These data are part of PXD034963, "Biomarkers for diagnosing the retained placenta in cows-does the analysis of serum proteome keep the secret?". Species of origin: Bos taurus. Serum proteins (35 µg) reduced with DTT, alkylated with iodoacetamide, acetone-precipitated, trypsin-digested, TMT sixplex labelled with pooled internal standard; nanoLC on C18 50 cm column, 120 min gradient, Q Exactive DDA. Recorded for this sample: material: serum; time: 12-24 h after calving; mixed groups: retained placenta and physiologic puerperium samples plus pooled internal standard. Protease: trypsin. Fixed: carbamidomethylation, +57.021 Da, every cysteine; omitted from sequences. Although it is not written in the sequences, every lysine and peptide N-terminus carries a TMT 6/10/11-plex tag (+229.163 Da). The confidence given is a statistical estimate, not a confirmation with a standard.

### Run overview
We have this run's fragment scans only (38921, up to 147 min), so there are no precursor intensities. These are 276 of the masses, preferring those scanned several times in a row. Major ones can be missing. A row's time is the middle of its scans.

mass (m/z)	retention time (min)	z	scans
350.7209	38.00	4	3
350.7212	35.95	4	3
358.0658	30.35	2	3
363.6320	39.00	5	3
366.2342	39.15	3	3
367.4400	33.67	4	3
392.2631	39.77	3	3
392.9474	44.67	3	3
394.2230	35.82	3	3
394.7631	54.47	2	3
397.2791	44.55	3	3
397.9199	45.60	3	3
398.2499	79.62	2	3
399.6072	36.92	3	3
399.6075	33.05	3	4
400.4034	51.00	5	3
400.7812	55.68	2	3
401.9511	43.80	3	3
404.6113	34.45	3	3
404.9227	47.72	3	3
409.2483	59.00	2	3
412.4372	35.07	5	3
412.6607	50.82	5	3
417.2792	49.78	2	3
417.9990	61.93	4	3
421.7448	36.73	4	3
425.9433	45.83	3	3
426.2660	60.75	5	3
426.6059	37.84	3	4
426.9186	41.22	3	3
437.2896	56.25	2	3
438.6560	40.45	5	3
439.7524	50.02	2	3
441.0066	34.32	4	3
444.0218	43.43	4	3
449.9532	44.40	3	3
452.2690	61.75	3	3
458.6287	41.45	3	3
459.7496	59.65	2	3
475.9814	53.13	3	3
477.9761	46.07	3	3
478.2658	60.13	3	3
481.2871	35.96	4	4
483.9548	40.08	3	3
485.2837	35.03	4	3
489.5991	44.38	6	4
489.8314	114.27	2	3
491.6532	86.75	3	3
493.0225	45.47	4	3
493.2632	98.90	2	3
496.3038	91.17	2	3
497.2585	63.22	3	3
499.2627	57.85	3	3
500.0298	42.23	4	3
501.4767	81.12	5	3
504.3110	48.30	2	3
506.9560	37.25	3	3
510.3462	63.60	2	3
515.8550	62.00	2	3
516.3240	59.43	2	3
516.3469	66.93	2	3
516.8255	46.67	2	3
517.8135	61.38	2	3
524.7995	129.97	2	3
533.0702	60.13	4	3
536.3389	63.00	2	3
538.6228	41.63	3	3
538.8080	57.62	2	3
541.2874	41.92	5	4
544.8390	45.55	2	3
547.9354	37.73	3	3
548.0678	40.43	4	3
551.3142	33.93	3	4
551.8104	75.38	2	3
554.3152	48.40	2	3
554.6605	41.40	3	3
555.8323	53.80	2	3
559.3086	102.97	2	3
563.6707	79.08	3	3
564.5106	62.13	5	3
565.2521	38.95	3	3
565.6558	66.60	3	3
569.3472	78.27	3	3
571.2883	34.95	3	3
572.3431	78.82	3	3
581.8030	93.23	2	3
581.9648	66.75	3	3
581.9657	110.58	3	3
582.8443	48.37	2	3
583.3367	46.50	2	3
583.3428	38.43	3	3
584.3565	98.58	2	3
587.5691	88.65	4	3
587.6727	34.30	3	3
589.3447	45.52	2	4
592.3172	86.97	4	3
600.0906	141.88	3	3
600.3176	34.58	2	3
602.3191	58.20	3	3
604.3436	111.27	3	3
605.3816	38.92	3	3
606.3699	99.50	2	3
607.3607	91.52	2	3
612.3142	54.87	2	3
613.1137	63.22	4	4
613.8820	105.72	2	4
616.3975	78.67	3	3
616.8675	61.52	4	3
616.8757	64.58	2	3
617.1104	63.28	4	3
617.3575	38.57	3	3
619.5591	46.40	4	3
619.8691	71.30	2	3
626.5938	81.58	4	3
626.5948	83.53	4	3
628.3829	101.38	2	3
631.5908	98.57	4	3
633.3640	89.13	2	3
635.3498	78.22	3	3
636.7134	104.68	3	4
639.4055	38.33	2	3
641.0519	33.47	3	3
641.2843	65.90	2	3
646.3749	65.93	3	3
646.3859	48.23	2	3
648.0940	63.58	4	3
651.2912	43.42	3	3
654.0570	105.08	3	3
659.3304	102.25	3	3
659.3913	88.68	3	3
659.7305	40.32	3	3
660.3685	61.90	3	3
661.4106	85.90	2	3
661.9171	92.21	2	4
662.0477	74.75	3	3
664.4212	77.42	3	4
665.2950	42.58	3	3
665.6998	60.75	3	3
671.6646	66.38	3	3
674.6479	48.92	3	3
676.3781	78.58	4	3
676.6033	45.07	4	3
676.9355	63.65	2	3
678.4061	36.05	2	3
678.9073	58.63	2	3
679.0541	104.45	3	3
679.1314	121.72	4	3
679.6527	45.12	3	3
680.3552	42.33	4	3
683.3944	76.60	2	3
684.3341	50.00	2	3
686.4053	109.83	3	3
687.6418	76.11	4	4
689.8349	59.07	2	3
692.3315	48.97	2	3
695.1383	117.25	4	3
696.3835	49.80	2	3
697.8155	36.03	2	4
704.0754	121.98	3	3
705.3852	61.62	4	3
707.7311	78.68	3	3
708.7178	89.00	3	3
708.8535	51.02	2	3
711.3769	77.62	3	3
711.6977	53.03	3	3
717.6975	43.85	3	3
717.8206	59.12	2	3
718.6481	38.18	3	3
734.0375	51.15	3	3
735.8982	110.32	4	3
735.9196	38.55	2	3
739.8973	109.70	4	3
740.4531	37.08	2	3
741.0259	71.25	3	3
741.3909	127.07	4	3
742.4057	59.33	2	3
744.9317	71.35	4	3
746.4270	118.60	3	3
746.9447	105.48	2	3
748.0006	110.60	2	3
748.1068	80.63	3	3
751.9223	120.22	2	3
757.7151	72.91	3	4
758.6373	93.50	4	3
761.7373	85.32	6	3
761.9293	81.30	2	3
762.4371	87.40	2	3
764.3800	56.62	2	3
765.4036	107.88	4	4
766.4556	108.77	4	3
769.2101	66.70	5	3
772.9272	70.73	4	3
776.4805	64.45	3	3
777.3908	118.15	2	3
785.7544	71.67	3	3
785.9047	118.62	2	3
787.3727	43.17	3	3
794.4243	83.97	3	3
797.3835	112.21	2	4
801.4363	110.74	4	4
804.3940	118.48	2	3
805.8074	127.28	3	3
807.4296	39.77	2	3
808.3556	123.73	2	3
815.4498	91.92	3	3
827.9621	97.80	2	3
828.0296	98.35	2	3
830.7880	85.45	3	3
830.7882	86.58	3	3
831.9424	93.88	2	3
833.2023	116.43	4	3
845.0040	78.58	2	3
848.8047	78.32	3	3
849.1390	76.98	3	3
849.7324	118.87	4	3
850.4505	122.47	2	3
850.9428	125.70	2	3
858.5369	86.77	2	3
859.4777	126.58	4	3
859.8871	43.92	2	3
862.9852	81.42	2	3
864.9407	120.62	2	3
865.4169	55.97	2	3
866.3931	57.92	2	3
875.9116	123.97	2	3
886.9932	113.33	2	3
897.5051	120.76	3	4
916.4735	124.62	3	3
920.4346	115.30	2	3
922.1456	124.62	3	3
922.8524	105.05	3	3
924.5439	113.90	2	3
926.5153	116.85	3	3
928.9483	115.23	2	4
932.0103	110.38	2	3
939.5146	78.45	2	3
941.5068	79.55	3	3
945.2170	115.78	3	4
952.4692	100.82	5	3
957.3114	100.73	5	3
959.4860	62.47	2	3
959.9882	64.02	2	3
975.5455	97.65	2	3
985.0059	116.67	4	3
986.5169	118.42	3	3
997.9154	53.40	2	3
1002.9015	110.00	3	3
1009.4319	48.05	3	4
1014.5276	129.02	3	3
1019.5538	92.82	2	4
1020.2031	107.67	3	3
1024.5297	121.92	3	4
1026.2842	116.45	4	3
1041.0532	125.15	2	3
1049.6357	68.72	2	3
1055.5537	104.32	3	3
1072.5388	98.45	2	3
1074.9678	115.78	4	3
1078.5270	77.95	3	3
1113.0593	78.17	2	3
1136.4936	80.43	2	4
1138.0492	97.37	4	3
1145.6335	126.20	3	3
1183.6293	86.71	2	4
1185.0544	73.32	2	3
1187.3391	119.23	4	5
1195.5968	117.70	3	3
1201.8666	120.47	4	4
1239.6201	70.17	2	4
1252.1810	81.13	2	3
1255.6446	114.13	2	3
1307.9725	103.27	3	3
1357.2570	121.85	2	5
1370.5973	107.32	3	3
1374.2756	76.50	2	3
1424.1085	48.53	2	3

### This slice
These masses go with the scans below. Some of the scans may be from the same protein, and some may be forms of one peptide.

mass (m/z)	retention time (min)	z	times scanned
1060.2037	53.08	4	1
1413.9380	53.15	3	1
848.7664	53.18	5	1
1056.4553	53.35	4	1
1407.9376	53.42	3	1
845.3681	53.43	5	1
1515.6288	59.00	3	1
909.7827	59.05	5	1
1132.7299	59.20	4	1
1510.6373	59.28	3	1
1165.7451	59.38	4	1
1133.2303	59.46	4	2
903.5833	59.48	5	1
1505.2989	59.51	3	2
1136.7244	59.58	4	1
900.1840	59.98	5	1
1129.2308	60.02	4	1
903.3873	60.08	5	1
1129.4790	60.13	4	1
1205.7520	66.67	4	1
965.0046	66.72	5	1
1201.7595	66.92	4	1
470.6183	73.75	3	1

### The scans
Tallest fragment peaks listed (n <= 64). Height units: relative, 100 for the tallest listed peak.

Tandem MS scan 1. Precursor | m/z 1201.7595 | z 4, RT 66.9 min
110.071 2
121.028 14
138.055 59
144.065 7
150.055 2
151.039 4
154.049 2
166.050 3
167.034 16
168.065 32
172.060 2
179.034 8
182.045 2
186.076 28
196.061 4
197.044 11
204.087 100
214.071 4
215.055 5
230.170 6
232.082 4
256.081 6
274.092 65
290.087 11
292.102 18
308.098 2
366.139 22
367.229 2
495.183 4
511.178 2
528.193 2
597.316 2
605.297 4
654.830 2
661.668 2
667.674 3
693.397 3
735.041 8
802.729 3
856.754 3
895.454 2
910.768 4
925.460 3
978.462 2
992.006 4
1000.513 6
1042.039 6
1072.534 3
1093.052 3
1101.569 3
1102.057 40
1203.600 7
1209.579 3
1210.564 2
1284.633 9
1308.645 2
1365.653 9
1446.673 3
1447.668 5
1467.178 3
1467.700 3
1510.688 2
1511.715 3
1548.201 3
Candidates:
1) HTEQAEFHVSDNK plus an N-glycan near 2804 Da; its composition is open (90%)
Protein: Serpin A3-1 (SERPINA3-1, Q9TTE1) (or a close relative)
Ion assignments: 110.071: immonium H, 138.055: ox HexNAc fragment, 144.065: ox HexNAc fragment, 168.065: ox HexNAc-2H2O, 186.076: ox HexNAc-H2O, 204.087: ox HexNAc, 230.170: whole tag, 274.092: ox NeuAc-H2O, 292.102: ox NeuAc, 366.139: ox HexHexNAc, 367.229: b1, 528.193: ox Hex2HexNAc, 597.316: b3, 605.297: b8^2, 654.830: b9^2, 735.041: Y1^3, 802.729: Y2^3, 856.754: Y3^3, 910.768: Y4^3, 925.460: b6, 1000.513: Y0^2, 1072.534: b7, 1102.057: Y1^2, 1203.600: Y2^2, 1209.579: b8, 1284.633: Y3^2, 1308.645: b9, 1365.653: Y4^2, 1446.673: Y5^2, 1510.688: b11

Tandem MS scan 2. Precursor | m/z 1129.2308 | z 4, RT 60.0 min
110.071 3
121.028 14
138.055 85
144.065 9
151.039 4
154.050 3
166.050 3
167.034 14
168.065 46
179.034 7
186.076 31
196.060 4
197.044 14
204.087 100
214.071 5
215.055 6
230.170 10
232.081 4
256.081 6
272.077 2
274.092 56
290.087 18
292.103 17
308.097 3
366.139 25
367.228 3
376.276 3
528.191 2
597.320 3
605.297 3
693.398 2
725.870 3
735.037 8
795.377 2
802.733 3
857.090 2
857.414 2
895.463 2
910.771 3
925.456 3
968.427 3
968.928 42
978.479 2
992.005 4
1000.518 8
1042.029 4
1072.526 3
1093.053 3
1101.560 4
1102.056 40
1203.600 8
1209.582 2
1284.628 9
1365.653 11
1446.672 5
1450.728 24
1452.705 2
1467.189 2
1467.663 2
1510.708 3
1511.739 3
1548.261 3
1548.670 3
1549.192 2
Candidates:
1) HTEQAEFHVSDN[Glycan:HexNAc4Hex5NeuAc2NeuGc1]K isolated at M+2 (90%)
Protein: Serpin A3-1 (SERPINA3-1, Q9TTE1) (or a close relative)
Ion assignments: 110.071: immonium H, 138.055: ox HexNAc fragment, 144.065: ox HexNAc fragment, 168.065: ox HexNAc-2H2O, 186.076: ox HexNAc-H2O, 204.087: ox HexNAc, 230.170: whole tag, 274.092: ox NeuAc-H2O, 290.087: ox NeuGc-H2O, 292.103: ox NeuAc, 308.097: ox NeuGc, 366.139: ox HexHexNAc, 367.228: b1, 376.276: y1, 528.191: ox Hex2HexNAc, 597.320: b3, 605.297: b8^2, 735.037: Y1^3, 802.733: Y2^3, 910.771: Y4^3, 925.456: b6, 1000.518: Y0^2, 1072.526: b7, 1102.056: Y1^2, 1203.600: Y2^2, 1209.582: b8, 1284.628: Y3^2, 1365.653: Y4^2, 1446.672: Y5^2, 1510.708: b11

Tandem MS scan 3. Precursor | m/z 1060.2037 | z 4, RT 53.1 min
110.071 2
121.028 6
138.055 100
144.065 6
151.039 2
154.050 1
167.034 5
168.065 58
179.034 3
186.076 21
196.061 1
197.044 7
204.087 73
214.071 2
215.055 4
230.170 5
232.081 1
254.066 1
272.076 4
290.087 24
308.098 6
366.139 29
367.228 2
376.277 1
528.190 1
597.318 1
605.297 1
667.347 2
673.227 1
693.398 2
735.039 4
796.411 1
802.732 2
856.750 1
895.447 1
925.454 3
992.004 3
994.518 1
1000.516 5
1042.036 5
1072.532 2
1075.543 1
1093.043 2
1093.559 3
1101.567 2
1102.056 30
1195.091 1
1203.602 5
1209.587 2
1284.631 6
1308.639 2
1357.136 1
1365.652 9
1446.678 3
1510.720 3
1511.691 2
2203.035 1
Candidates:
1) HTEQAEFHVSDN[Glycan:HexNAc4Hex5NeuGc2]K isolated at M+1 (90%)
Protein: Serpin A3-1 (SERPINA3-1, Q9TTE1) (or a close relative)
Ion assignments: 110.071: immonium H, 138.055: ox HexNAc fragment, 144.065: ox HexNAc fragment, 168.065: ox HexNAc-2H2O, 186.076: ox HexNAc-H2O, 204.087: ox HexNAc, 230.170: whole tag, 290.087: ox NeuGc-H2O, 308.098: ox NeuGc, 366.139: ox HexHexNAc, 367.228: b1, 376.277: y1, 528.190: ox Hex2HexNAc, 597.318: b3, 605.297: b8^2, 667.347: Y0^3, 735.039: Y1^3, 796.411: b5, 802.732: Y2^3, 856.750: Y3^3, 925.454: b6, 1000.516: Y0^2, 1072.532: b7, 1102.056: Y1^2, 1203.602: Y2^2, 1209.587: b8, 1284.631: Y3^2, 1308.639: b9, 1365.652: Y4^2, 1446.678: Y5^2, 1510.720: b11

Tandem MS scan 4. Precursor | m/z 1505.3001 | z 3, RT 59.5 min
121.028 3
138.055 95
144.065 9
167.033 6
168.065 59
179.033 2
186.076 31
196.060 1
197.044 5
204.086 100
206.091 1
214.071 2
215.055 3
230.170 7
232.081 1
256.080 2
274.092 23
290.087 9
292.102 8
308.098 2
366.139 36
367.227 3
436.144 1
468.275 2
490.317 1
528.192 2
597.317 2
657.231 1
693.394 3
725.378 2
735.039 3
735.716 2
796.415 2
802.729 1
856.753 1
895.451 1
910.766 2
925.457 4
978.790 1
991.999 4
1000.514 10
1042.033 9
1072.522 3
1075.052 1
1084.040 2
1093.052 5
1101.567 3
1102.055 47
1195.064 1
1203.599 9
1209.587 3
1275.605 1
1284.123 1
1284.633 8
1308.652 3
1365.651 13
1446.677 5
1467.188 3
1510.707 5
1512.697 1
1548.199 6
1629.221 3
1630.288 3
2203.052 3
Candidates:
1) HTEQAEFHVSDN[Glycan:HexNAc4Hex5NeuAc2NeuGc1]K isolated at M+2 (90%)
Protein: Serpin A3-1 (SERPINA3-1, Q9TTE1) (or a close relative)
Ion assignments: 138.055: ox HexNAc fragment, 144.065: ox HexNAc fragment, 168.065: ox HexNAc-2H2O, 186.076: ox HexNAc-H2O, 204.086: ox HexNAc, 230.170: whole tag, 274.092: ox NeuAc-H2O, 290.087: ox NeuGc-H2O, 292.102: ox NeuAc, 308.098: ox NeuGc, 366.139: ox HexHexNAc, 367.227: b1, 468.275: b2, 490.317: y2, 528.192: ox Hex2HexNAc, 597.317: b3, 657.231: ox HexHexNAcNeuAc, 725.378: b4, 735.039: Y1^3, 796.415: b5, 802.729: Y2^3, 856.753: Y3^3, 910.766: Y4^3, 925.457: b6, 1000.514: Y0^2, 1072.522: b7, 1102.055: Y1^2, 1203.599: Y2^2, 1209.587: b8, 1308.652: b9, 1365.651: Y4^2, 1446.677: Y5^2, 1510.707: b11

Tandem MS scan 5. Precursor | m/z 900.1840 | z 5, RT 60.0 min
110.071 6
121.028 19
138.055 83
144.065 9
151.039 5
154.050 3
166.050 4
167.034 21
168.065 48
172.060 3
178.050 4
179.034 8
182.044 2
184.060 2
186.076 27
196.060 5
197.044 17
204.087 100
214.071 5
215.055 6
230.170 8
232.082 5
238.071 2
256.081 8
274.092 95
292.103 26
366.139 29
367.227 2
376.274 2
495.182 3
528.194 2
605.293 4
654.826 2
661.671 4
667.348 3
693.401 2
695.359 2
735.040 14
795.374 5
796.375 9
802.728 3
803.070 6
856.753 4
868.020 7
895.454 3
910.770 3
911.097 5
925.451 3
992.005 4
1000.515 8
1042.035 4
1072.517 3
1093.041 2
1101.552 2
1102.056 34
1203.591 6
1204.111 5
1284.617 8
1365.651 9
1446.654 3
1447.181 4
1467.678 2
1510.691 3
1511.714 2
Candidates:
1) HTEQAEFHVSDN[Glycan:HexNAc4Hex5NeuAc3]K isolated at M+1 (90%)
Protein: Serpin A3-1 (SERPINA3-1, Q9TTE1) (or a close relative)
Ion assignments: 110.071: immonium H, 138.055: ox HexNAc fragment, 144.065: ox HexNAc fragment, 168.065: ox HexNAc-2H2O, 186.076: ox HexNAc-H2O, 204.087: ox HexNAc, 230.170: whole tag, 274.092: ox NeuAc-H2O, 292.103: ox NeuAc, 366.139: ox HexHexNAc, 367.227: b1, 376.274: y1, 528.194: ox Hex2HexNAc, 605.293: b8^2, 654.826: b9^2, 667.348: Y0^3, 735.040: Y1^3, 802.728: Y2^3, 803.070: Y2^3 iso1, 856.753: Y3^3, 910.770: Y4^3, 911.097: Y4^3 iso1, 925.451: b6, 1000.515: Y0^2, 1072.517: b7, 1102.056: Y1^2, 1203.591: Y2^2, 1284.617: Y3^2, 1365.651: Y4^2, 1446.654: Y5^2, 1510.691: b11

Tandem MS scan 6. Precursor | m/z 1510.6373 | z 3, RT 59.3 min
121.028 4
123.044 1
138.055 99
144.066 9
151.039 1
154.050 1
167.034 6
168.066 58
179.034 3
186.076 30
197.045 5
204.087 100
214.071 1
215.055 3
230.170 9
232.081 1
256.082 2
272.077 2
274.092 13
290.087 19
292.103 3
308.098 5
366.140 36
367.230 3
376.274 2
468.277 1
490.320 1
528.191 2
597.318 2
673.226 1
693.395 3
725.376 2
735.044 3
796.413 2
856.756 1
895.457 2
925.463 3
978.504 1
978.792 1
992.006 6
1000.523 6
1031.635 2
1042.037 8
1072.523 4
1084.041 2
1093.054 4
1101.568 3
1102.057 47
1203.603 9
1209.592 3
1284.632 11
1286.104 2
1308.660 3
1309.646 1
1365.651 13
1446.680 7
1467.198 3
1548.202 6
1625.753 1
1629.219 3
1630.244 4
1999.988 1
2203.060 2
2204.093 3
Candidates:
1) HTEQAEFHVSDN[Glycan:HexNAc4Hex5NeuAc1NeuGc2]K isolated at M+2 (90%)
Protein: Serpin A3-1 (SERPINA3-1, Q9TTE1) (or a close relative)
Ion assignments: 138.055: ox HexNAc fragment, 144.066: ox HexNAc fragment, 168.066: ox HexNAc-2H2O, 186.076: ox HexNAc-H2O, 204.087: ox HexNAc, 230.170: whole tag, 274.092: ox NeuAc-H2O, 290.087: ox NeuGc-H2O, 292.103: ox NeuAc, 308.098: ox NeuGc, 366.140: ox HexHexNAc, 367.230: b1, 376.274: y1, 468.277: b2, 490.320: y2, 528.191: ox Hex2HexNAc, 597.318: b3, 725.376: b4, 735.044: Y1^3, 796.413: b5, 856.756: Y3^3, 925.463: b6, 1000.523: Y0^2, 1072.523: b7, 1102.057: Y1^2, 1203.603: Y2^2, 1209.592: b8, 1284.632: Y3^2, 1308.660: b9, 1365.651: Y4^2, 1446.680: Y5^2, 1999.988: Y0

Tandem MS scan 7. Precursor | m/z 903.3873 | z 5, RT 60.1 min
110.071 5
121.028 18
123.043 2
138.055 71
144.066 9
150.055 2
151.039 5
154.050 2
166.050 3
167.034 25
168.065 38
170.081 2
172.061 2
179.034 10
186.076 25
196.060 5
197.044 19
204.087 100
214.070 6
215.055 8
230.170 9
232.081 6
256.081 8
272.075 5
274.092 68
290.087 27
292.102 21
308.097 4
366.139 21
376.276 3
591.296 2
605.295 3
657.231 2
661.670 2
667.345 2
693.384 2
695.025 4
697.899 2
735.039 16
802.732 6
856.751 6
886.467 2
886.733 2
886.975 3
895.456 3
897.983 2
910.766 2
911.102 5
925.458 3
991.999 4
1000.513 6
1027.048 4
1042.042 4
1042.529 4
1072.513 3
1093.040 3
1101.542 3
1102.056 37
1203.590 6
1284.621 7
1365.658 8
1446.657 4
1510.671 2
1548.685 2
Candidates:
1) HTEQAEFHVSDN[Glycan:HexNAc4Hex5NeuAc2NeuGc1]K isolated at M+1 (90%)
Protein: Serpin A3-1 (SERPINA3-1, Q9TTE1) (or a close relative)
Ion assignments: 110.071: immonium H, 138.055: ox HexNAc fragment, 144.066: ox HexNAc fragment, 168.065: ox HexNAc-2H2O, 186.076: ox HexNAc-H2O, 204.087: ox HexNAc, 230.170: whole tag, 274.092: ox NeuAc-H2O, 290.087: ox NeuGc-H2O, 292.102: ox NeuAc, 308.097: ox NeuGc, 366.139: ox HexHexNAc, 376.276: y1, 605.295: b8^2, 657.231: ox HexHexNAcNeuAc, 667.345: Y0^3, 735.039: Y1^3, 802.732: Y2^3, 856.751: Y3^3, 910.766: Y4^3, 911.102: Y4^3 iso1, 925.458: b6, 1000.513: Y0^2, 1072.513: b7, 1102.056: Y1^2, 1203.590: Y2^2, 1284.621: Y3^2, 1365.658: Y4^2, 1446.657: Y5^2

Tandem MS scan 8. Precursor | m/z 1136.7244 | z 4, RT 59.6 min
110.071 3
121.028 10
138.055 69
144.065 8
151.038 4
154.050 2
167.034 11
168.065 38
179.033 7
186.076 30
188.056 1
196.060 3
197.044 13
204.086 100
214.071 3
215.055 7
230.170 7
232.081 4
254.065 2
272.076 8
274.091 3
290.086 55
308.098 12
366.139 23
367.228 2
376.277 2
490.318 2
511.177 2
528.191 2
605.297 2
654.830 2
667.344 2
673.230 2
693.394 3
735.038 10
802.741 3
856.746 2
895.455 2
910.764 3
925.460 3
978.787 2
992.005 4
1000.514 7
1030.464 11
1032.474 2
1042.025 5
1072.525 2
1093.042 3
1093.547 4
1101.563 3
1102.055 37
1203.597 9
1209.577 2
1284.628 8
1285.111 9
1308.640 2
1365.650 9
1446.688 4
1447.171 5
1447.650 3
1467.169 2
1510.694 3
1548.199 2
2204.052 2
Candidates:
1) HTEQAEFHVSDN[Glycan:HexNAc4Hex5NeuGc3]K (90%)
Protein: Serpin A3-1 (SERPINA3-1, Q9TTE1) (or a close relative)
Ion assignments: 110.071: immonium H, 138.055: ox HexNAc fragment, 144.065: ox HexNAc fragment, 168.065: ox HexNAc-2H2O, 186.076: ox HexNAc-H2O, 204.086: ox HexNAc, 230.170: whole tag, 290.086: ox NeuGc-H2O, 308.098: ox NeuGc, 366.139: ox HexHexNAc, 367.228: b1, 376.277: y1, 490.318: y2, 528.191: ox Hex2HexNAc, 605.297: b8^2, 654.830: b9^2, 667.344: Y0^3, 735.038: Y1^3, 802.741: Y2^3, 856.746: Y3^3, 910.764: Y4^3, 925.460: b6, 1000.514: Y0^2, 1072.525: b7, 1102.055: Y1^2, 1203.597: Y2^2, 1209.577: b8, 1284.628: Y3^2, 1308.640: b9, 1365.650: Y4^2, 1446.688: Y5^2, 1510.694: b11

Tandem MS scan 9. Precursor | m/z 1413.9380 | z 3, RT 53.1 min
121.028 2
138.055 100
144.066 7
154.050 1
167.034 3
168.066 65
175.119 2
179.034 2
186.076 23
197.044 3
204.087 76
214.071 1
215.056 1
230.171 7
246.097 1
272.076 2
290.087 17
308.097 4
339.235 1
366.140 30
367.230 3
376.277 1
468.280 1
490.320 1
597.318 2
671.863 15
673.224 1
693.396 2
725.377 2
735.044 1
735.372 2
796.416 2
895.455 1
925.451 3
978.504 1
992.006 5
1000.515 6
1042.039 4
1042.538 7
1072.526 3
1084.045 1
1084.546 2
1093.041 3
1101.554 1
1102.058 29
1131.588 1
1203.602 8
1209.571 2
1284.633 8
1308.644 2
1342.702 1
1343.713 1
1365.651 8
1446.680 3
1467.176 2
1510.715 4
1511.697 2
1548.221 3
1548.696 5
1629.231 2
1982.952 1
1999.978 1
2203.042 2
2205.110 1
Candidates:
1) HTEQAEFHVSDNK, glycosylated (about 2239 Da of glycan, composition uncertain), taking the precursor as the M+1 isotope peak (90%)
Protein: Serpin A3-1 (SERPINA3-1, Q9TTE1) (or a close relative)
Ion assignments: 138.055: ox HexNAc fragment, 144.066: ox HexNAc fragment, 168.066: ox HexNAc-2H2O, 186.076: ox HexNAc-H2O, 204.087: ox HexNAc, 230.171: whole tag, 339.235: a1, 366.140: ox HexHexNAc, 367.230: b1, 376.277: y1, 468.280: b2, 490.320: y2, 597.318: b3, 725.377: b4, 735.044: Y1^3, 735.372: Y1^3 iso1, 796.416: b5, 925.451: b6, 1000.515: Y0^2, 1072.526: b7, 1102.058: Y1^2, 1203.602: Y2^2, 1209.571: b8, 1284.633: Y3^2, 1308.644: b9, 1365.651: Y4^2, 1446.680: Y5^2, 1510.715: b11

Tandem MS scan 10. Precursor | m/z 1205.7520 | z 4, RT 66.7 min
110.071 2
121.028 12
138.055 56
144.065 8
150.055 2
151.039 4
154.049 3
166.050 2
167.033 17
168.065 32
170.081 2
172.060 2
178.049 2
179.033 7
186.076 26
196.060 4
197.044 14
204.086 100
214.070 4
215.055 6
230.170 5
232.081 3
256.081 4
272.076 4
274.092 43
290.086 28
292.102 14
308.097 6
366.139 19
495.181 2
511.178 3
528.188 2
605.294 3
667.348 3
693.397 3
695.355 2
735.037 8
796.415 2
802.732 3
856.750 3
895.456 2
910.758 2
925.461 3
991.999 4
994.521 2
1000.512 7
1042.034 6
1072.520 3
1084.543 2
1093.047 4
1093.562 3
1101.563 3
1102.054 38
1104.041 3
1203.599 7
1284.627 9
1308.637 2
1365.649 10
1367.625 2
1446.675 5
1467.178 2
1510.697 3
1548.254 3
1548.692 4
Candidates:
1) HTEQAEFHVSDNK plus an N-glycan near 2820 Da; its composition is open (90%)
Protein: Serpin A3-1 (SERPINA3-1, Q9TTE1) (or a close relative)
Ion assignments: 110.071: immonium H, 138.055: ox HexNAc fragment, 144.065: ox HexNAc fragment, 168.065: ox HexNAc-2H2O, 186.076: ox HexNAc-H2O, 204.086: ox HexNAc, 230.170: whole tag, 274.092: ox NeuAc-H2O, 292.102: ox NeuAc, 366.139: ox HexHexNAc, 528.188: ox Hex2HexNAc, 605.294: b8^2, 667.348: Y0^3, 735.037: Y1^3, 796.415: b5, 802.732: Y2^3, 856.750: Y3^3, 910.758: Y4^3, 925.461: b6, 1000.512: Y0^2, 1072.520: b7, 1102.054: Y1^2, 1203.599: Y2^2, 1284.627: Y3^2, 1308.637: b9, 1365.649: Y4^2, 1446.675: Y5^2, 1510.697: b11

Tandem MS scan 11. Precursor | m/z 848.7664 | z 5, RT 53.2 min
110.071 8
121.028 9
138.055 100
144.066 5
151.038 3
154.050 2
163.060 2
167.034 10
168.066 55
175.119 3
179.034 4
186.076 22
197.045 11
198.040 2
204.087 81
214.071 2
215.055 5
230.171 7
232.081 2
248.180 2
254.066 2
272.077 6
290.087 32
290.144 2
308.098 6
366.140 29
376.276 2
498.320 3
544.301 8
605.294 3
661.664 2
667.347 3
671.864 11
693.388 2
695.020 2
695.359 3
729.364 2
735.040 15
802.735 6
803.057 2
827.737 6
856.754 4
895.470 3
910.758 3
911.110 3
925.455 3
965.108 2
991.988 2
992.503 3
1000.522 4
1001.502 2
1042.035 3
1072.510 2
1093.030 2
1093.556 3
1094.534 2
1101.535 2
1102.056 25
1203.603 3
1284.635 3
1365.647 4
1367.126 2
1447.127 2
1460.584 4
Candidates:
1) HTEQAEFHVSDNK with an N-glycan of about 2239 Da, composition not settled, taking the precursor as the M+1 isotope peak (90%)
Protein: Serpin A3-1 (SERPINA3-1, Q9TTE1) (or a close relative)
Ion assignments: 110.071: immonium H, 138.055: ox HexNAc fragment, 144.066: ox HexNAc fragment, 168.066: ox HexNAc-2H2O, 186.076: ox HexNAc-H2O, 204.087: ox HexNAc, 230.171: whole tag, 366.140: ox HexHexNAc, 376.276: y1, 605.294: b8^2, 667.347: Y0^3, 735.040: Y1^3, 802.735: Y2^3, 856.754: Y3^3, 910.758: Y4^3, 925.455: b6, 1000.522: Y0^2, 1072.510: b7, 1102.056: Y1^2, 1203.603: Y2^2, 1284.635: Y3^2, 1365.647: Y4^2

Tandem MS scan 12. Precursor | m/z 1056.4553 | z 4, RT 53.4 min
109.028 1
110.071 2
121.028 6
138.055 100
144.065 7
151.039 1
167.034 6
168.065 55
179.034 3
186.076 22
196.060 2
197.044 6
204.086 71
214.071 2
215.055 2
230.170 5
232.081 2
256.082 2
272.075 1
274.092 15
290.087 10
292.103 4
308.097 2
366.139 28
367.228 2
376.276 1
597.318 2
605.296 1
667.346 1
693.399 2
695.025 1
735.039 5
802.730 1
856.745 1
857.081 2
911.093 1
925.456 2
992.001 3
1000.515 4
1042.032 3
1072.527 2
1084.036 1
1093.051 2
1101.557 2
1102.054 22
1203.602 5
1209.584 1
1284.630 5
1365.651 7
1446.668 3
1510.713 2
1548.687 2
Candidates:
1) HTEQAEFHVSDN[Glycan:HexNAc4Hex5NeuAc1NeuGc1]K isolated at M+2 (90%)
Protein: Serpin A3-1 (SERPINA3-1, Q9TTE1) (or a close relative)
Ion assignments: 110.071: immonium H, 138.055: ox HexNAc fragment, 144.065: ox HexNAc fragment, 168.065: ox HexNAc-2H2O, 186.076: ox HexNAc-H2O, 204.086: ox HexNAc, 230.170: whole tag, 274.092: ox NeuAc-H2O, 290.087: ox NeuGc-H2O, 292.103: ox NeuAc, 308.097: ox NeuGc, 366.139: ox HexHexNAc, 367.228: b1, 376.276: y1, 597.318: b3, 605.296: b8^2, 667.346: Y0^3, 735.039: Y1^3, 802.730: Y2^3, 856.745: Y3^3, 857.081: Y3^3 iso1, 925.456: b6, 1000.515: Y0^2, 1072.527: b7, 1102.054: Y1^2, 1203.602: Y2^2, 1209.584: b8, 1284.630: Y3^2, 1365.651: Y4^2, 1446.668: Y5^2, 1510.713: b11

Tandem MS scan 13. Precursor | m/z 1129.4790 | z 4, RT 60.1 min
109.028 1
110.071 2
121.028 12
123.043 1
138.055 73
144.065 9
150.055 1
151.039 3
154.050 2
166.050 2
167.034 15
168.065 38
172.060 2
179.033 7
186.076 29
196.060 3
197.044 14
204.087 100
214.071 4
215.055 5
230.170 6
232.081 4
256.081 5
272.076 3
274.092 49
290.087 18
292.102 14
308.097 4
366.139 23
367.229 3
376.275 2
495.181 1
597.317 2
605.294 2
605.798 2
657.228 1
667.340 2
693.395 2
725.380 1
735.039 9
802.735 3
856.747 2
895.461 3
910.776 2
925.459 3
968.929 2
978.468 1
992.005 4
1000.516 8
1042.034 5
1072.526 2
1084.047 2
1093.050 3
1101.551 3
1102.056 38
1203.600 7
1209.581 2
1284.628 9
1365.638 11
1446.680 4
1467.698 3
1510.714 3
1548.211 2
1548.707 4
Candidates:
1) HTEQAEFHVSDNK with an N-glycan of about 2515 Da, composition not settled (90%)
Protein: Serpin A3-1 (SERPINA3-1, Q9TTE1) (or a close relative)
Ion assignments: 110.071: immonium H, 138.055: ox HexNAc fragment, 144.065: ox HexNAc fragment, 168.065: ox HexNAc-2H2O, 186.076: ox HexNAc-H2O, 204.087: ox HexNAc, 230.170: whole tag, 366.139: ox HexHexNAc, 367.229: b1, 376.275: y1, 597.317: b3, 605.294: b8^2, 605.798: b8^2 iso1, 667.340: Y0^3, 725.380: b4, 735.039: Y1^3, 802.735: Y2^3, 856.747: Y3^3, 910.776: Y4^3, 925.459: b6, 1000.516: Y0^2, 1072.526: b7, 1102.056: Y1^2, 1203.600: Y2^2, 1209.581: b8, 1284.628: Y3^2, 1365.638: Y4^2, 1446.680: Y5^2, 1510.714: b11

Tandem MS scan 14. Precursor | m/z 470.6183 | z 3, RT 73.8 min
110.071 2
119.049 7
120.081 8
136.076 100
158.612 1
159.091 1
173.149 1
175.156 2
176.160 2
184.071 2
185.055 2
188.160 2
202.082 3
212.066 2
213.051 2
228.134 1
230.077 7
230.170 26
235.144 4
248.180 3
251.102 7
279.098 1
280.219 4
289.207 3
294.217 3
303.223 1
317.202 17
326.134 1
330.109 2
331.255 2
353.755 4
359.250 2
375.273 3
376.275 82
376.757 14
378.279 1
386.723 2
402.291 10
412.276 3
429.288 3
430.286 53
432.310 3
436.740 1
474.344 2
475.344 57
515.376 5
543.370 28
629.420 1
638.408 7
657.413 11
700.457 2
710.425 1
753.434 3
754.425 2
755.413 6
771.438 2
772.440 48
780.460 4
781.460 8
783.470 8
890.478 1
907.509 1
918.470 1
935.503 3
Candidates:
1) SLINDYVK (99%)
Protein: Serpin A3-1 (SERPINA3-1, Q9TTE1) (or a close relative)
Ion assignments: 136.076: immonium Y, 202.082: ND-CO internal, 228.134: IN internal, 230.077: ND internal, 230.170: whole tag, 251.102: DY-CO internal, 279.098: DY internal, 289.207: a1, 317.202: b1, 359.250: y1-NH3, 376.275: y1, 402.291: a2, 412.276: b2-H2O, 430.286: b2, 475.344: y2, 515.376: a3, 543.370: b3, 629.420: a4, 638.408: y3, 657.413: b4, 753.434: y4, 754.425: b5-H2O, 755.413: b5-NH3, 772.440: b5, 907.509: a6, 918.470: b6-NH3, 935.503: b6

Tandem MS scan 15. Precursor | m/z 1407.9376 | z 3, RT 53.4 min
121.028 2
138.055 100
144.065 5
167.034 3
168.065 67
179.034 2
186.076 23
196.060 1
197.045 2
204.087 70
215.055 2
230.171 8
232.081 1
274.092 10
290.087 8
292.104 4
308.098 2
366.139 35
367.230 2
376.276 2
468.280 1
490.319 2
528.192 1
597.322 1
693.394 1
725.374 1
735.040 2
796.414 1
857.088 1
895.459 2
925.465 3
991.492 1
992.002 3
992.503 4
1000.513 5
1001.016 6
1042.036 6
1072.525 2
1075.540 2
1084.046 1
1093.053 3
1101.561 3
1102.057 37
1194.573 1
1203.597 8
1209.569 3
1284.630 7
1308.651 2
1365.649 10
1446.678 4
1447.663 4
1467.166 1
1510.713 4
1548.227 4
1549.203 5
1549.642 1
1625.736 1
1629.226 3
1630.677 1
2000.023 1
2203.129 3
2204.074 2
Candidates:
1) HTEQAEFHVSDN[Glycan:HexNAc4Hex5NeuAc1NeuGc1]K isolated at M+1 (90%)
Protein: Serpin A3-1 (SERPINA3-1, Q9TTE1) (or a close relative)
Ion assignments: 138.055: ox HexNAc fragment, 144.065: ox HexNAc fragment, 168.065: ox HexNAc-2H2O, 186.076: ox HexNAc-H2O, 204.087: ox HexNAc, 230.171: whole tag, 274.092: ox NeuAc-H2O, 290.087: ox NeuGc-H2O, 292.104: ox NeuAc, 308.098: ox NeuGc, 366.139: ox HexHexNAc, 367.230: b1, 376.276: y1, 468.280: b2, 490.319: y2, 528.192: ox Hex2HexNAc, 597.322: b3, 725.374: b4, 735.040: Y1^3, 796.414: b5, 925.465: b6, 1000.513: Y0^2, 1001.016: Y0^2 iso1, 1072.525: b7, 1102.057: Y1^2, 1203.597: Y2^2, 1284.630: Y3^2, 1308.651: b9, 1365.649: Y4^2, 1446.678: Y5^2, 1510.713: b11, 2000.023: Y0, 2203.129: Y1

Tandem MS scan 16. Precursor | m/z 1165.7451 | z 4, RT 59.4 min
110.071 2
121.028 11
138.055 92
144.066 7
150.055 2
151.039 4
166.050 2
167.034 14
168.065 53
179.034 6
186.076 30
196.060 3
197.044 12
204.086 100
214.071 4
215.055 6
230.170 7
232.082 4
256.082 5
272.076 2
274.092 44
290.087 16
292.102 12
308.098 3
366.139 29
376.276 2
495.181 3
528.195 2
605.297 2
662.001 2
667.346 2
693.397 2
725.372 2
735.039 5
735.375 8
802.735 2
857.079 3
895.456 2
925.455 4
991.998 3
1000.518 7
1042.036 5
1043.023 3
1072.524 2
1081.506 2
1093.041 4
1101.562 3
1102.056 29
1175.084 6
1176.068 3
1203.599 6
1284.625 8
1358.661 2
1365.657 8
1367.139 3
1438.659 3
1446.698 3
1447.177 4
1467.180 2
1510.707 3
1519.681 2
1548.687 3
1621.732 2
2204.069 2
Candidates:
1) HTEQAEFHVSDN[Glycan:HexNAc4Hex5Fuc1NeuAc2NeuGc1]K isolated at M+2 (90%)
Protein: Serpin A3-1 (SERPINA3-1, Q9TTE1) (or a close relative)
Ion assignments: 110.071: immonium H, 138.055: ox HexNAc fragment, 144.066: ox HexNAc fragment, 168.065: ox HexNAc-2H2O, 186.076: ox HexNAc-H2O, 204.086: ox HexNAc, 230.170: whole tag, 274.092: ox NeuAc-H2O, 290.087: ox NeuGc-H2O, 292.102: ox NeuAc, 308.098: ox NeuGc, 366.139: ox HexHexNAc, 376.276: y1, 528.195: ox Hex2HexNAc, 605.297: b8^2, 667.346: Y0^3, 725.372: b4, 735.039: Y1^3, 735.375: Y1^3 iso1, 802.735: Y2^3, 925.455: b6, 1000.518: Y0^2, 1072.524: b7, 1102.056: Y1^2, 1175.084: Y1+Fuc^2, 1203.599: Y2^2, 1284.625: Y3^2, 1365.657: Y4^2, 1510.707: b11

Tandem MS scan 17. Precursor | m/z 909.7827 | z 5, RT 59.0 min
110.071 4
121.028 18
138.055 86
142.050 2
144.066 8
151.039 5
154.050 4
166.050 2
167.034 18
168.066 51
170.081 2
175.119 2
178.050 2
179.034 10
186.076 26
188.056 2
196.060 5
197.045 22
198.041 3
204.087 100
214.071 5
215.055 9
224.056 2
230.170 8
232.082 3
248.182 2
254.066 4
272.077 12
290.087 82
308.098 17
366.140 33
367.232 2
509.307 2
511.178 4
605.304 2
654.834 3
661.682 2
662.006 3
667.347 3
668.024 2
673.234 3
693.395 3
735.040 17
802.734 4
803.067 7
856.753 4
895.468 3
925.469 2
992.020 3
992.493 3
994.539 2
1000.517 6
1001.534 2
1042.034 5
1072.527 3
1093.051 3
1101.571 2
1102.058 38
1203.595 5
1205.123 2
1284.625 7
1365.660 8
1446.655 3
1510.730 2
Candidates:
1) HTEQAEFHVSDN[Glycan:HexNAc4Hex5NeuGc3]K isolated at M+1 (90%)
Protein: Serpin A3-1 (SERPINA3-1, Q9TTE1) (or a close relative)
Ion assignments: 110.071: immonium H, 138.055: ox HexNAc fragment, 144.066: ox HexNAc fragment, 168.066: ox HexNAc-2H2O, 186.076: ox HexNAc-H2O, 204.087: ox HexNAc, 230.170: whole tag, 290.087: ox NeuGc-H2O, 308.098: ox NeuGc, 366.140: ox HexHexNAc, 367.232: b1, 605.304: b8^2, 654.834: b9^2, 667.347: Y0^3, 735.040: Y1^3, 802.734: Y2^3, 803.067: Y2^3 iso1, 856.753: Y3^3, 925.469: b6, 1000.517: Y0^2, 1072.527: b7, 1102.058: Y1^2, 1203.595: Y2^2, 1284.625: Y3^2, 1365.660: Y4^2, 1510.730: b11

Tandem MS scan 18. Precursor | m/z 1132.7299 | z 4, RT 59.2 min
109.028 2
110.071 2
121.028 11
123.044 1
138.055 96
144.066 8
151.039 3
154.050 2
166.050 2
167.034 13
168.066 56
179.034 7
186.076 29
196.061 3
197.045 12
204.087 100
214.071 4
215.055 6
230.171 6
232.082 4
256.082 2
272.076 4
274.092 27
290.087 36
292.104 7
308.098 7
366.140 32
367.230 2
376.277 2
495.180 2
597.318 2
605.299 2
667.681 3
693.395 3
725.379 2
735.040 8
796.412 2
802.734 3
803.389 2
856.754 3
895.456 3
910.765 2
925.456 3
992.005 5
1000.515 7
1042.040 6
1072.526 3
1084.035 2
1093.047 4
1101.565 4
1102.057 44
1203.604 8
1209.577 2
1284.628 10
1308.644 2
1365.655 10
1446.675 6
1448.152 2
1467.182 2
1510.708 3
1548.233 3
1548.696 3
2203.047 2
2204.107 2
Candidates:
1) HTEQAEFHVSDN[Glycan:HexNAc4Hex5NeuAc1NeuGc2]K (90%)
Protein: Serpin A3-1 (SERPINA3-1, Q9TTE1) (or a close relative)
Ion assignments: 110.071: immonium H, 138.055: ox HexNAc fragment, 144.066: ox HexNAc fragment, 168.066: ox HexNAc-2H2O, 186.076: ox HexNAc-H2O, 204.087: ox HexNAc, 230.171: whole tag, 274.092: ox NeuAc-H2O, 290.087: ox NeuGc-H2O, 292.104: ox NeuAc, 308.098: ox NeuGc, 366.140: ox HexHexNAc, 367.230: b1, 376.277: y1, 597.318: b3, 605.299: b8^2, 725.379: b4, 735.040: Y1^3, 796.412: b5, 802.734: Y2^3, 856.754: Y3^3, 910.765: Y4^3, 925.456: b6, 1000.515: Y0^2, 1072.526: b7, 1102.057: Y1^2, 1203.604: Y2^2, 1209.577: b8, 1284.628: Y3^2, 1308.644: b9, 1365.655: Y4^2, 1446.675: Y5^2, 1510.708: b11

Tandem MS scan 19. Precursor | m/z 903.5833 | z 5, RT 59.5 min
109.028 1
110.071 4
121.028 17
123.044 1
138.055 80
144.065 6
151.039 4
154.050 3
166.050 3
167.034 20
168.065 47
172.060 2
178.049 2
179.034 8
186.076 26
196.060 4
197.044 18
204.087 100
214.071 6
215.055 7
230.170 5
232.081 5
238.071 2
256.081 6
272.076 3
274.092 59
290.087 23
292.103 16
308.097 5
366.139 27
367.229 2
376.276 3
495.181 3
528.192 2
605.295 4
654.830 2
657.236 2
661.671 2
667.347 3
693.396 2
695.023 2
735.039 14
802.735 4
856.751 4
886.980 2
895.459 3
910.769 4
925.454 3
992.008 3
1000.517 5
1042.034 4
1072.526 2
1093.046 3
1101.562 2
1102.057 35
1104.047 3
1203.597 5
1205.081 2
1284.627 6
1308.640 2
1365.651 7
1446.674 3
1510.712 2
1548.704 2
Candidates:
1) HTEQAEFHVSDN[Glycan:HexNAc4Hex5NeuAc2NeuGc1]K isolated at M+2 (90%)
Protein: Serpin A3-1 (SERPINA3-1, Q9TTE1) (or a close relative)
Ion assignments: 110.071: immonium H, 138.055: ox HexNAc fragment, 144.065: ox HexNAc fragment, 168.065: ox HexNAc-2H2O, 186.076: ox HexNAc-H2O, 204.087: ox HexNAc, 230.170: whole tag, 274.092: ox NeuAc-H2O, 290.087: ox NeuGc-H2O, 292.103: ox NeuAc, 308.097: ox NeuGc, 366.139: ox HexHexNAc, 367.229: b1, 376.276: y1, 528.192: ox Hex2HexNAc, 605.295: b8^2, 654.830: b9^2, 657.236: ox HexHexNAcNeuAc, 667.347: Y0^3, 735.039: Y1^3, 802.735: Y2^3, 856.751: Y3^3, 910.769: Y4^3, 925.454: b6, 1000.517: Y0^2, 1072.526: b7, 1102.057: Y1^2, 1203.597: Y2^2, 1284.627: Y3^2, 1365.651: Y4^2, 1446.674: Y5^2, 1510.712: b11

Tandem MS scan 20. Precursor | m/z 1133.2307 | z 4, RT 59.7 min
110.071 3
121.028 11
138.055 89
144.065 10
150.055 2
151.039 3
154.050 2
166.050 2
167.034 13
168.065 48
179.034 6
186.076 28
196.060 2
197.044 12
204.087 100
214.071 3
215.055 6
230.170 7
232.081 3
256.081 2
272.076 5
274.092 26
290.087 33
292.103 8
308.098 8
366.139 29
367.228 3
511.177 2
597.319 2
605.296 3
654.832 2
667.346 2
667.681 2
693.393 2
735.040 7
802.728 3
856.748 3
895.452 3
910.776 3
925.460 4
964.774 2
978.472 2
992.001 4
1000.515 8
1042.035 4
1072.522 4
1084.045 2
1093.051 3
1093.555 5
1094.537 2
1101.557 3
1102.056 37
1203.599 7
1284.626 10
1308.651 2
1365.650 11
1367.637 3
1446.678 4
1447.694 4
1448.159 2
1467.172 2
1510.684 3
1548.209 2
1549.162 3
Candidates:
1) HTEQAEFHVSDN[Glycan:HexNAc4Hex5NeuAc1NeuGc2]K isolated at M+2 (90%)
Protein: Serpin A3-1 (SERPINA3-1, Q9TTE1) (or a close relative)
Ion assignments: 110.071: immonium H, 138.055: ox HexNAc fragment, 144.065: ox HexNAc fragment, 168.065: ox HexNAc-2H2O, 186.076: ox HexNAc-H2O, 204.087: ox HexNAc, 230.170: whole tag, 274.092: ox NeuAc-H2O, 290.087: ox NeuGc-H2O, 292.103: ox NeuAc, 308.098: ox NeuGc, 366.139: ox HexHexNAc, 367.228: b1, 597.319: b3, 605.296: b8^2, 654.832: b9^2, 667.346: Y0^3, 667.681: Y0^3 iso1, 735.040: Y1^3, 802.728: Y2^3, 856.748: Y3^3, 910.776: Y4^3, 925.460: b6, 964.774: Y5^3, 1000.515: Y0^2, 1072.522: b7, 1102.056: Y1^2, 1203.599: Y2^2, 1284.626: Y3^2, 1308.651: b9, 1365.650: Y4^2, 1446.678: Y5^2

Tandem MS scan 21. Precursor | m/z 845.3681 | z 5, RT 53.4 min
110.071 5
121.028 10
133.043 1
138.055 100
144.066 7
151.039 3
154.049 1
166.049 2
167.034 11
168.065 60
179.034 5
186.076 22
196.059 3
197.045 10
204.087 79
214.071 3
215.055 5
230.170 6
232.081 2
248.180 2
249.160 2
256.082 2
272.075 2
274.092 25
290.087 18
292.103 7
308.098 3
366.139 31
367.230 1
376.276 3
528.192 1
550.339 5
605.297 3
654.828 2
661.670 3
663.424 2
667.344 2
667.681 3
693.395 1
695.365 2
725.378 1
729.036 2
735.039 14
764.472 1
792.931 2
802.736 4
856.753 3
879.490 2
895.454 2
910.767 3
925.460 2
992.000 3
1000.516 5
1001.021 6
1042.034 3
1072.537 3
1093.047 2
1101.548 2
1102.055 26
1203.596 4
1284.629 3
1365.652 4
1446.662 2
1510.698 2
Candidates:
1) HTEQAEFHVSDN[Glycan:HexNAc4Hex5NeuAc1NeuGc1]K isolated at M+2 (90%)
Protein: Serpin A3-1 (SERPINA3-1, Q9TTE1) (or a close relative)
Ion assignments: 110.071: immonium H, 138.055: ox HexNAc fragment, 144.066: ox HexNAc fragment, 168.065: ox HexNAc-2H2O, 186.076: ox HexNAc-H2O, 204.087: ox HexNAc, 230.170: whole tag, 274.092: ox NeuAc-H2O, 290.087: ox NeuGc-H2O, 292.103: ox NeuAc, 308.098: ox NeuGc, 366.139: ox HexHexNAc, 367.230: b1, 376.276: y1, 528.192: ox Hex2HexNAc, 605.297: b8^2, 654.828: b9^2, 667.344: Y0^3, 667.681: Y0^3 iso1, 725.378: b4, 735.039: Y1^3, 802.736: Y2^3, 856.753: Y3^3, 910.767: Y4^3, 925.460: b6, 1000.516: Y0^2, 1001.021: Y0^2 iso1, 1072.537: b7, 1102.055: Y1^2, 1203.596: Y2^2, 1284.629: Y3^2, 1365.652: Y4^2

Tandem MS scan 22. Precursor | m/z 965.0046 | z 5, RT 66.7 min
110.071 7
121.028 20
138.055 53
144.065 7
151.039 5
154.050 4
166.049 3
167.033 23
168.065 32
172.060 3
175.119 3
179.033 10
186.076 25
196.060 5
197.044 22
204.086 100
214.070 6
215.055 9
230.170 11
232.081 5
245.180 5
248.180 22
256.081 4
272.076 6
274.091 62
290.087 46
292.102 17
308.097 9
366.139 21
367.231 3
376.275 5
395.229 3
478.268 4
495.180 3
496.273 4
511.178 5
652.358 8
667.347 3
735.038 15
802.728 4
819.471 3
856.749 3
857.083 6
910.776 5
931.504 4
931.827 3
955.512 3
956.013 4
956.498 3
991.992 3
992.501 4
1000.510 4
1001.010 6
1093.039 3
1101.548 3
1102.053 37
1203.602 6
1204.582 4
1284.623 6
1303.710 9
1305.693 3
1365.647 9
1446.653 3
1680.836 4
Candidates: unassigned

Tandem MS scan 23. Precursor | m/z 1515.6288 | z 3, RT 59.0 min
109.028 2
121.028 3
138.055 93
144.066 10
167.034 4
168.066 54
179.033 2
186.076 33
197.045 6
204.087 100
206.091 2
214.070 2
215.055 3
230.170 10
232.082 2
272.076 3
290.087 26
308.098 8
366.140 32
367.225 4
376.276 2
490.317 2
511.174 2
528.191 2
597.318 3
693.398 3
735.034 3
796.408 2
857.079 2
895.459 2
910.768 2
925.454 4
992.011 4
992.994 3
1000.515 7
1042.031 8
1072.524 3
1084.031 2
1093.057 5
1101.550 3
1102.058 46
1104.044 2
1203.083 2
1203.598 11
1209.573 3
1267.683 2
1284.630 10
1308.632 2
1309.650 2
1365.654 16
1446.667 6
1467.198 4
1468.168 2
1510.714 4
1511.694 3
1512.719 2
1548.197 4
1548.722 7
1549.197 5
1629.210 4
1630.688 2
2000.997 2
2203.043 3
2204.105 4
Candidates:
1) HTEQAEFHVSDN[Glycan:HexNAc4Hex5NeuGc3]K isolated at M+1 (90%)
Protein: Serpin A3-1 (SERPINA3-1, Q9TTE1) (or a close relative)
Ion assignments: 138.055: ox HexNAc fragment, 144.066: ox HexNAc fragment, 168.066: ox HexNAc-2H2O, 186.076: ox HexNAc-H2O, 204.087: ox HexNAc, 230.170: whole tag, 290.087: ox NeuGc-H2O, 308.098: ox NeuGc, 366.140: ox HexHexNAc, 367.225: b1, 376.276: y1, 490.317: y2, 528.191: ox Hex2HexNAc, 597.318: b3, 735.034: Y1^3, 796.408: b5, 910.768: Y4^3, 925.454: b6, 1000.515: Y0^2, 1072.524: b7, 1102.058: Y1^2, 1203.598: Y2^2, 1209.573: b8, 1284.630: Y3^2, 1308.632: b9, 1365.654: Y4^2, 1446.667: Y5^2, 1510.714: b11

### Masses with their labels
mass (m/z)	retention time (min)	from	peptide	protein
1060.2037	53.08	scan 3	HTEQAEFHVSDN[Glycan:HexNAc4Hex5NeuGc2]K isolated at M+1	SERPINA3-1 (or a close relative)
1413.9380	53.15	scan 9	HTEQAEFHVSDNK, glycosylated (about 2239 Da of glycan, composition uncertain), taking the precursor as the M+1 isotope peak	SERPINA3-1 (or a close relative)
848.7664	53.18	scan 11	HTEQAEFHVSDNK plus an N-glycan near 2239 Da; its composition is open, taking the precursor as the M+1 isotope peak	SERPINA3-1 (or a close relative)
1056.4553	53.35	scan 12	HTEQAEFHVSDN[Glycan:HexNAc4Hex5NeuAc1NeuGc1]K isolated at M+2	SERPINA3-1 (or a close relative)
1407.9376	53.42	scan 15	HTEQAEFHVSDN[Glycan:HexNAc4Hex5NeuAc1NeuGc1]K isolated at M+1	SERPINA3-1 (or a close relative)
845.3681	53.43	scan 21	HTEQAEFHVSDN[Glycan:HexNAc4Hex5NeuAc1NeuGc1]K isolated at M+2	SERPINA3-1 (or a close relative)
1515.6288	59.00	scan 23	HTEQAEFHVSDN[Glycan:HexNAc4Hex5NeuGc3]K isolated at M+1	SERPINA3-1 (or a close relative)
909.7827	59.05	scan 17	HTEQAEFHVSDN[Glycan:HexNAc4Hex5NeuGc3]K isolated at M+1	SERPINA3-1 (or a close relative)
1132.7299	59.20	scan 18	HTEQAEFHVSDN[Glycan:HexNAc4Hex5NeuAc1NeuGc2]K	SERPINA3-1 (or a close relative)
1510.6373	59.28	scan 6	HTEQAEFHVSDN[Glycan:HexNAc4Hex5NeuAc1NeuGc2]K isolated at M+2	SERPINA3-1 (or a close relative)
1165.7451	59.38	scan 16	HTEQAEFHVSDN[Glycan:HexNAc4Hex5Fuc1NeuAc2NeuGc1]K isolated at M+2	SERPINA3-1 (or a close relative)
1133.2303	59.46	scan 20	HTEQAEFHVSDN[Glycan:HexNAc4Hex5NeuAc1NeuGc2]K isolated at M+2	SERPINA3-1 (or a close relative)
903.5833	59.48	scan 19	HTEQAEFHVSDN[Glycan:HexNAc4Hex5NeuAc2NeuGc1]K isolated at M+2	SERPINA3-1 (or a close relative)
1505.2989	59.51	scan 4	HTEQAEFHVSDN[Glycan:HexNAc4Hex5NeuAc2NeuGc1]K isolated at M+2	SERPINA3-1 (or a close relative)
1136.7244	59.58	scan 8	HTEQAEFHVSDN[Glycan:HexNAc4Hex5NeuGc3]K	SERPINA3-1 (or a close relative)
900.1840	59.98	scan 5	HTEQAEFHVSDN[Glycan:HexNAc4Hex5NeuAc3]K isolated at M+1	SERPINA3-1 (or a close relative)
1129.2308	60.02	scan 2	HTEQAEFHVSDN[Glycan:HexNAc4Hex5NeuAc2NeuGc1]K isolated at M+2	SERPINA3-1 (or a close relative)
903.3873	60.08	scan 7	HTEQAEFHVSDN[Glycan:HexNAc4Hex5NeuAc2NeuGc1]K isolated at M+1	SERPINA3-1 (or a close relative)
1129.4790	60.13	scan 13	HTEQAEFHVSDNK, glycosylated (about 2515 Da of glycan, composition uncertain)	SERPINA3-1 (or a close relative)
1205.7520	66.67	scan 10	HTEQAEFHVSDNK carrying about 2820 Da of N-glycan of unsettled composition	SERPINA3-1 (or a close relative)
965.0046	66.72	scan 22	unknown	-
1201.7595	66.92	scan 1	HTEQAEFHVSDNK with an N-glycan of about 2804 Da, composition not settled	SERPINA3-1 (or a close relative)
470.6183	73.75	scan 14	SLINDYVK	SERPINA3-1 (or a close relative)

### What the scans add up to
- Scans 1, 2, 3, 4, 5, 6, 7, 8, 9, 10, 11, 12, 13, 14, 15, 16, 17, 18, 19, 20, 21 and 23: 2 peptides of Serpin A3-1 (SERPINA3-1, Q9TTE1). These scans cover residues 172-179 and 219-231 of its 411 residues. Each could also come from a close relative.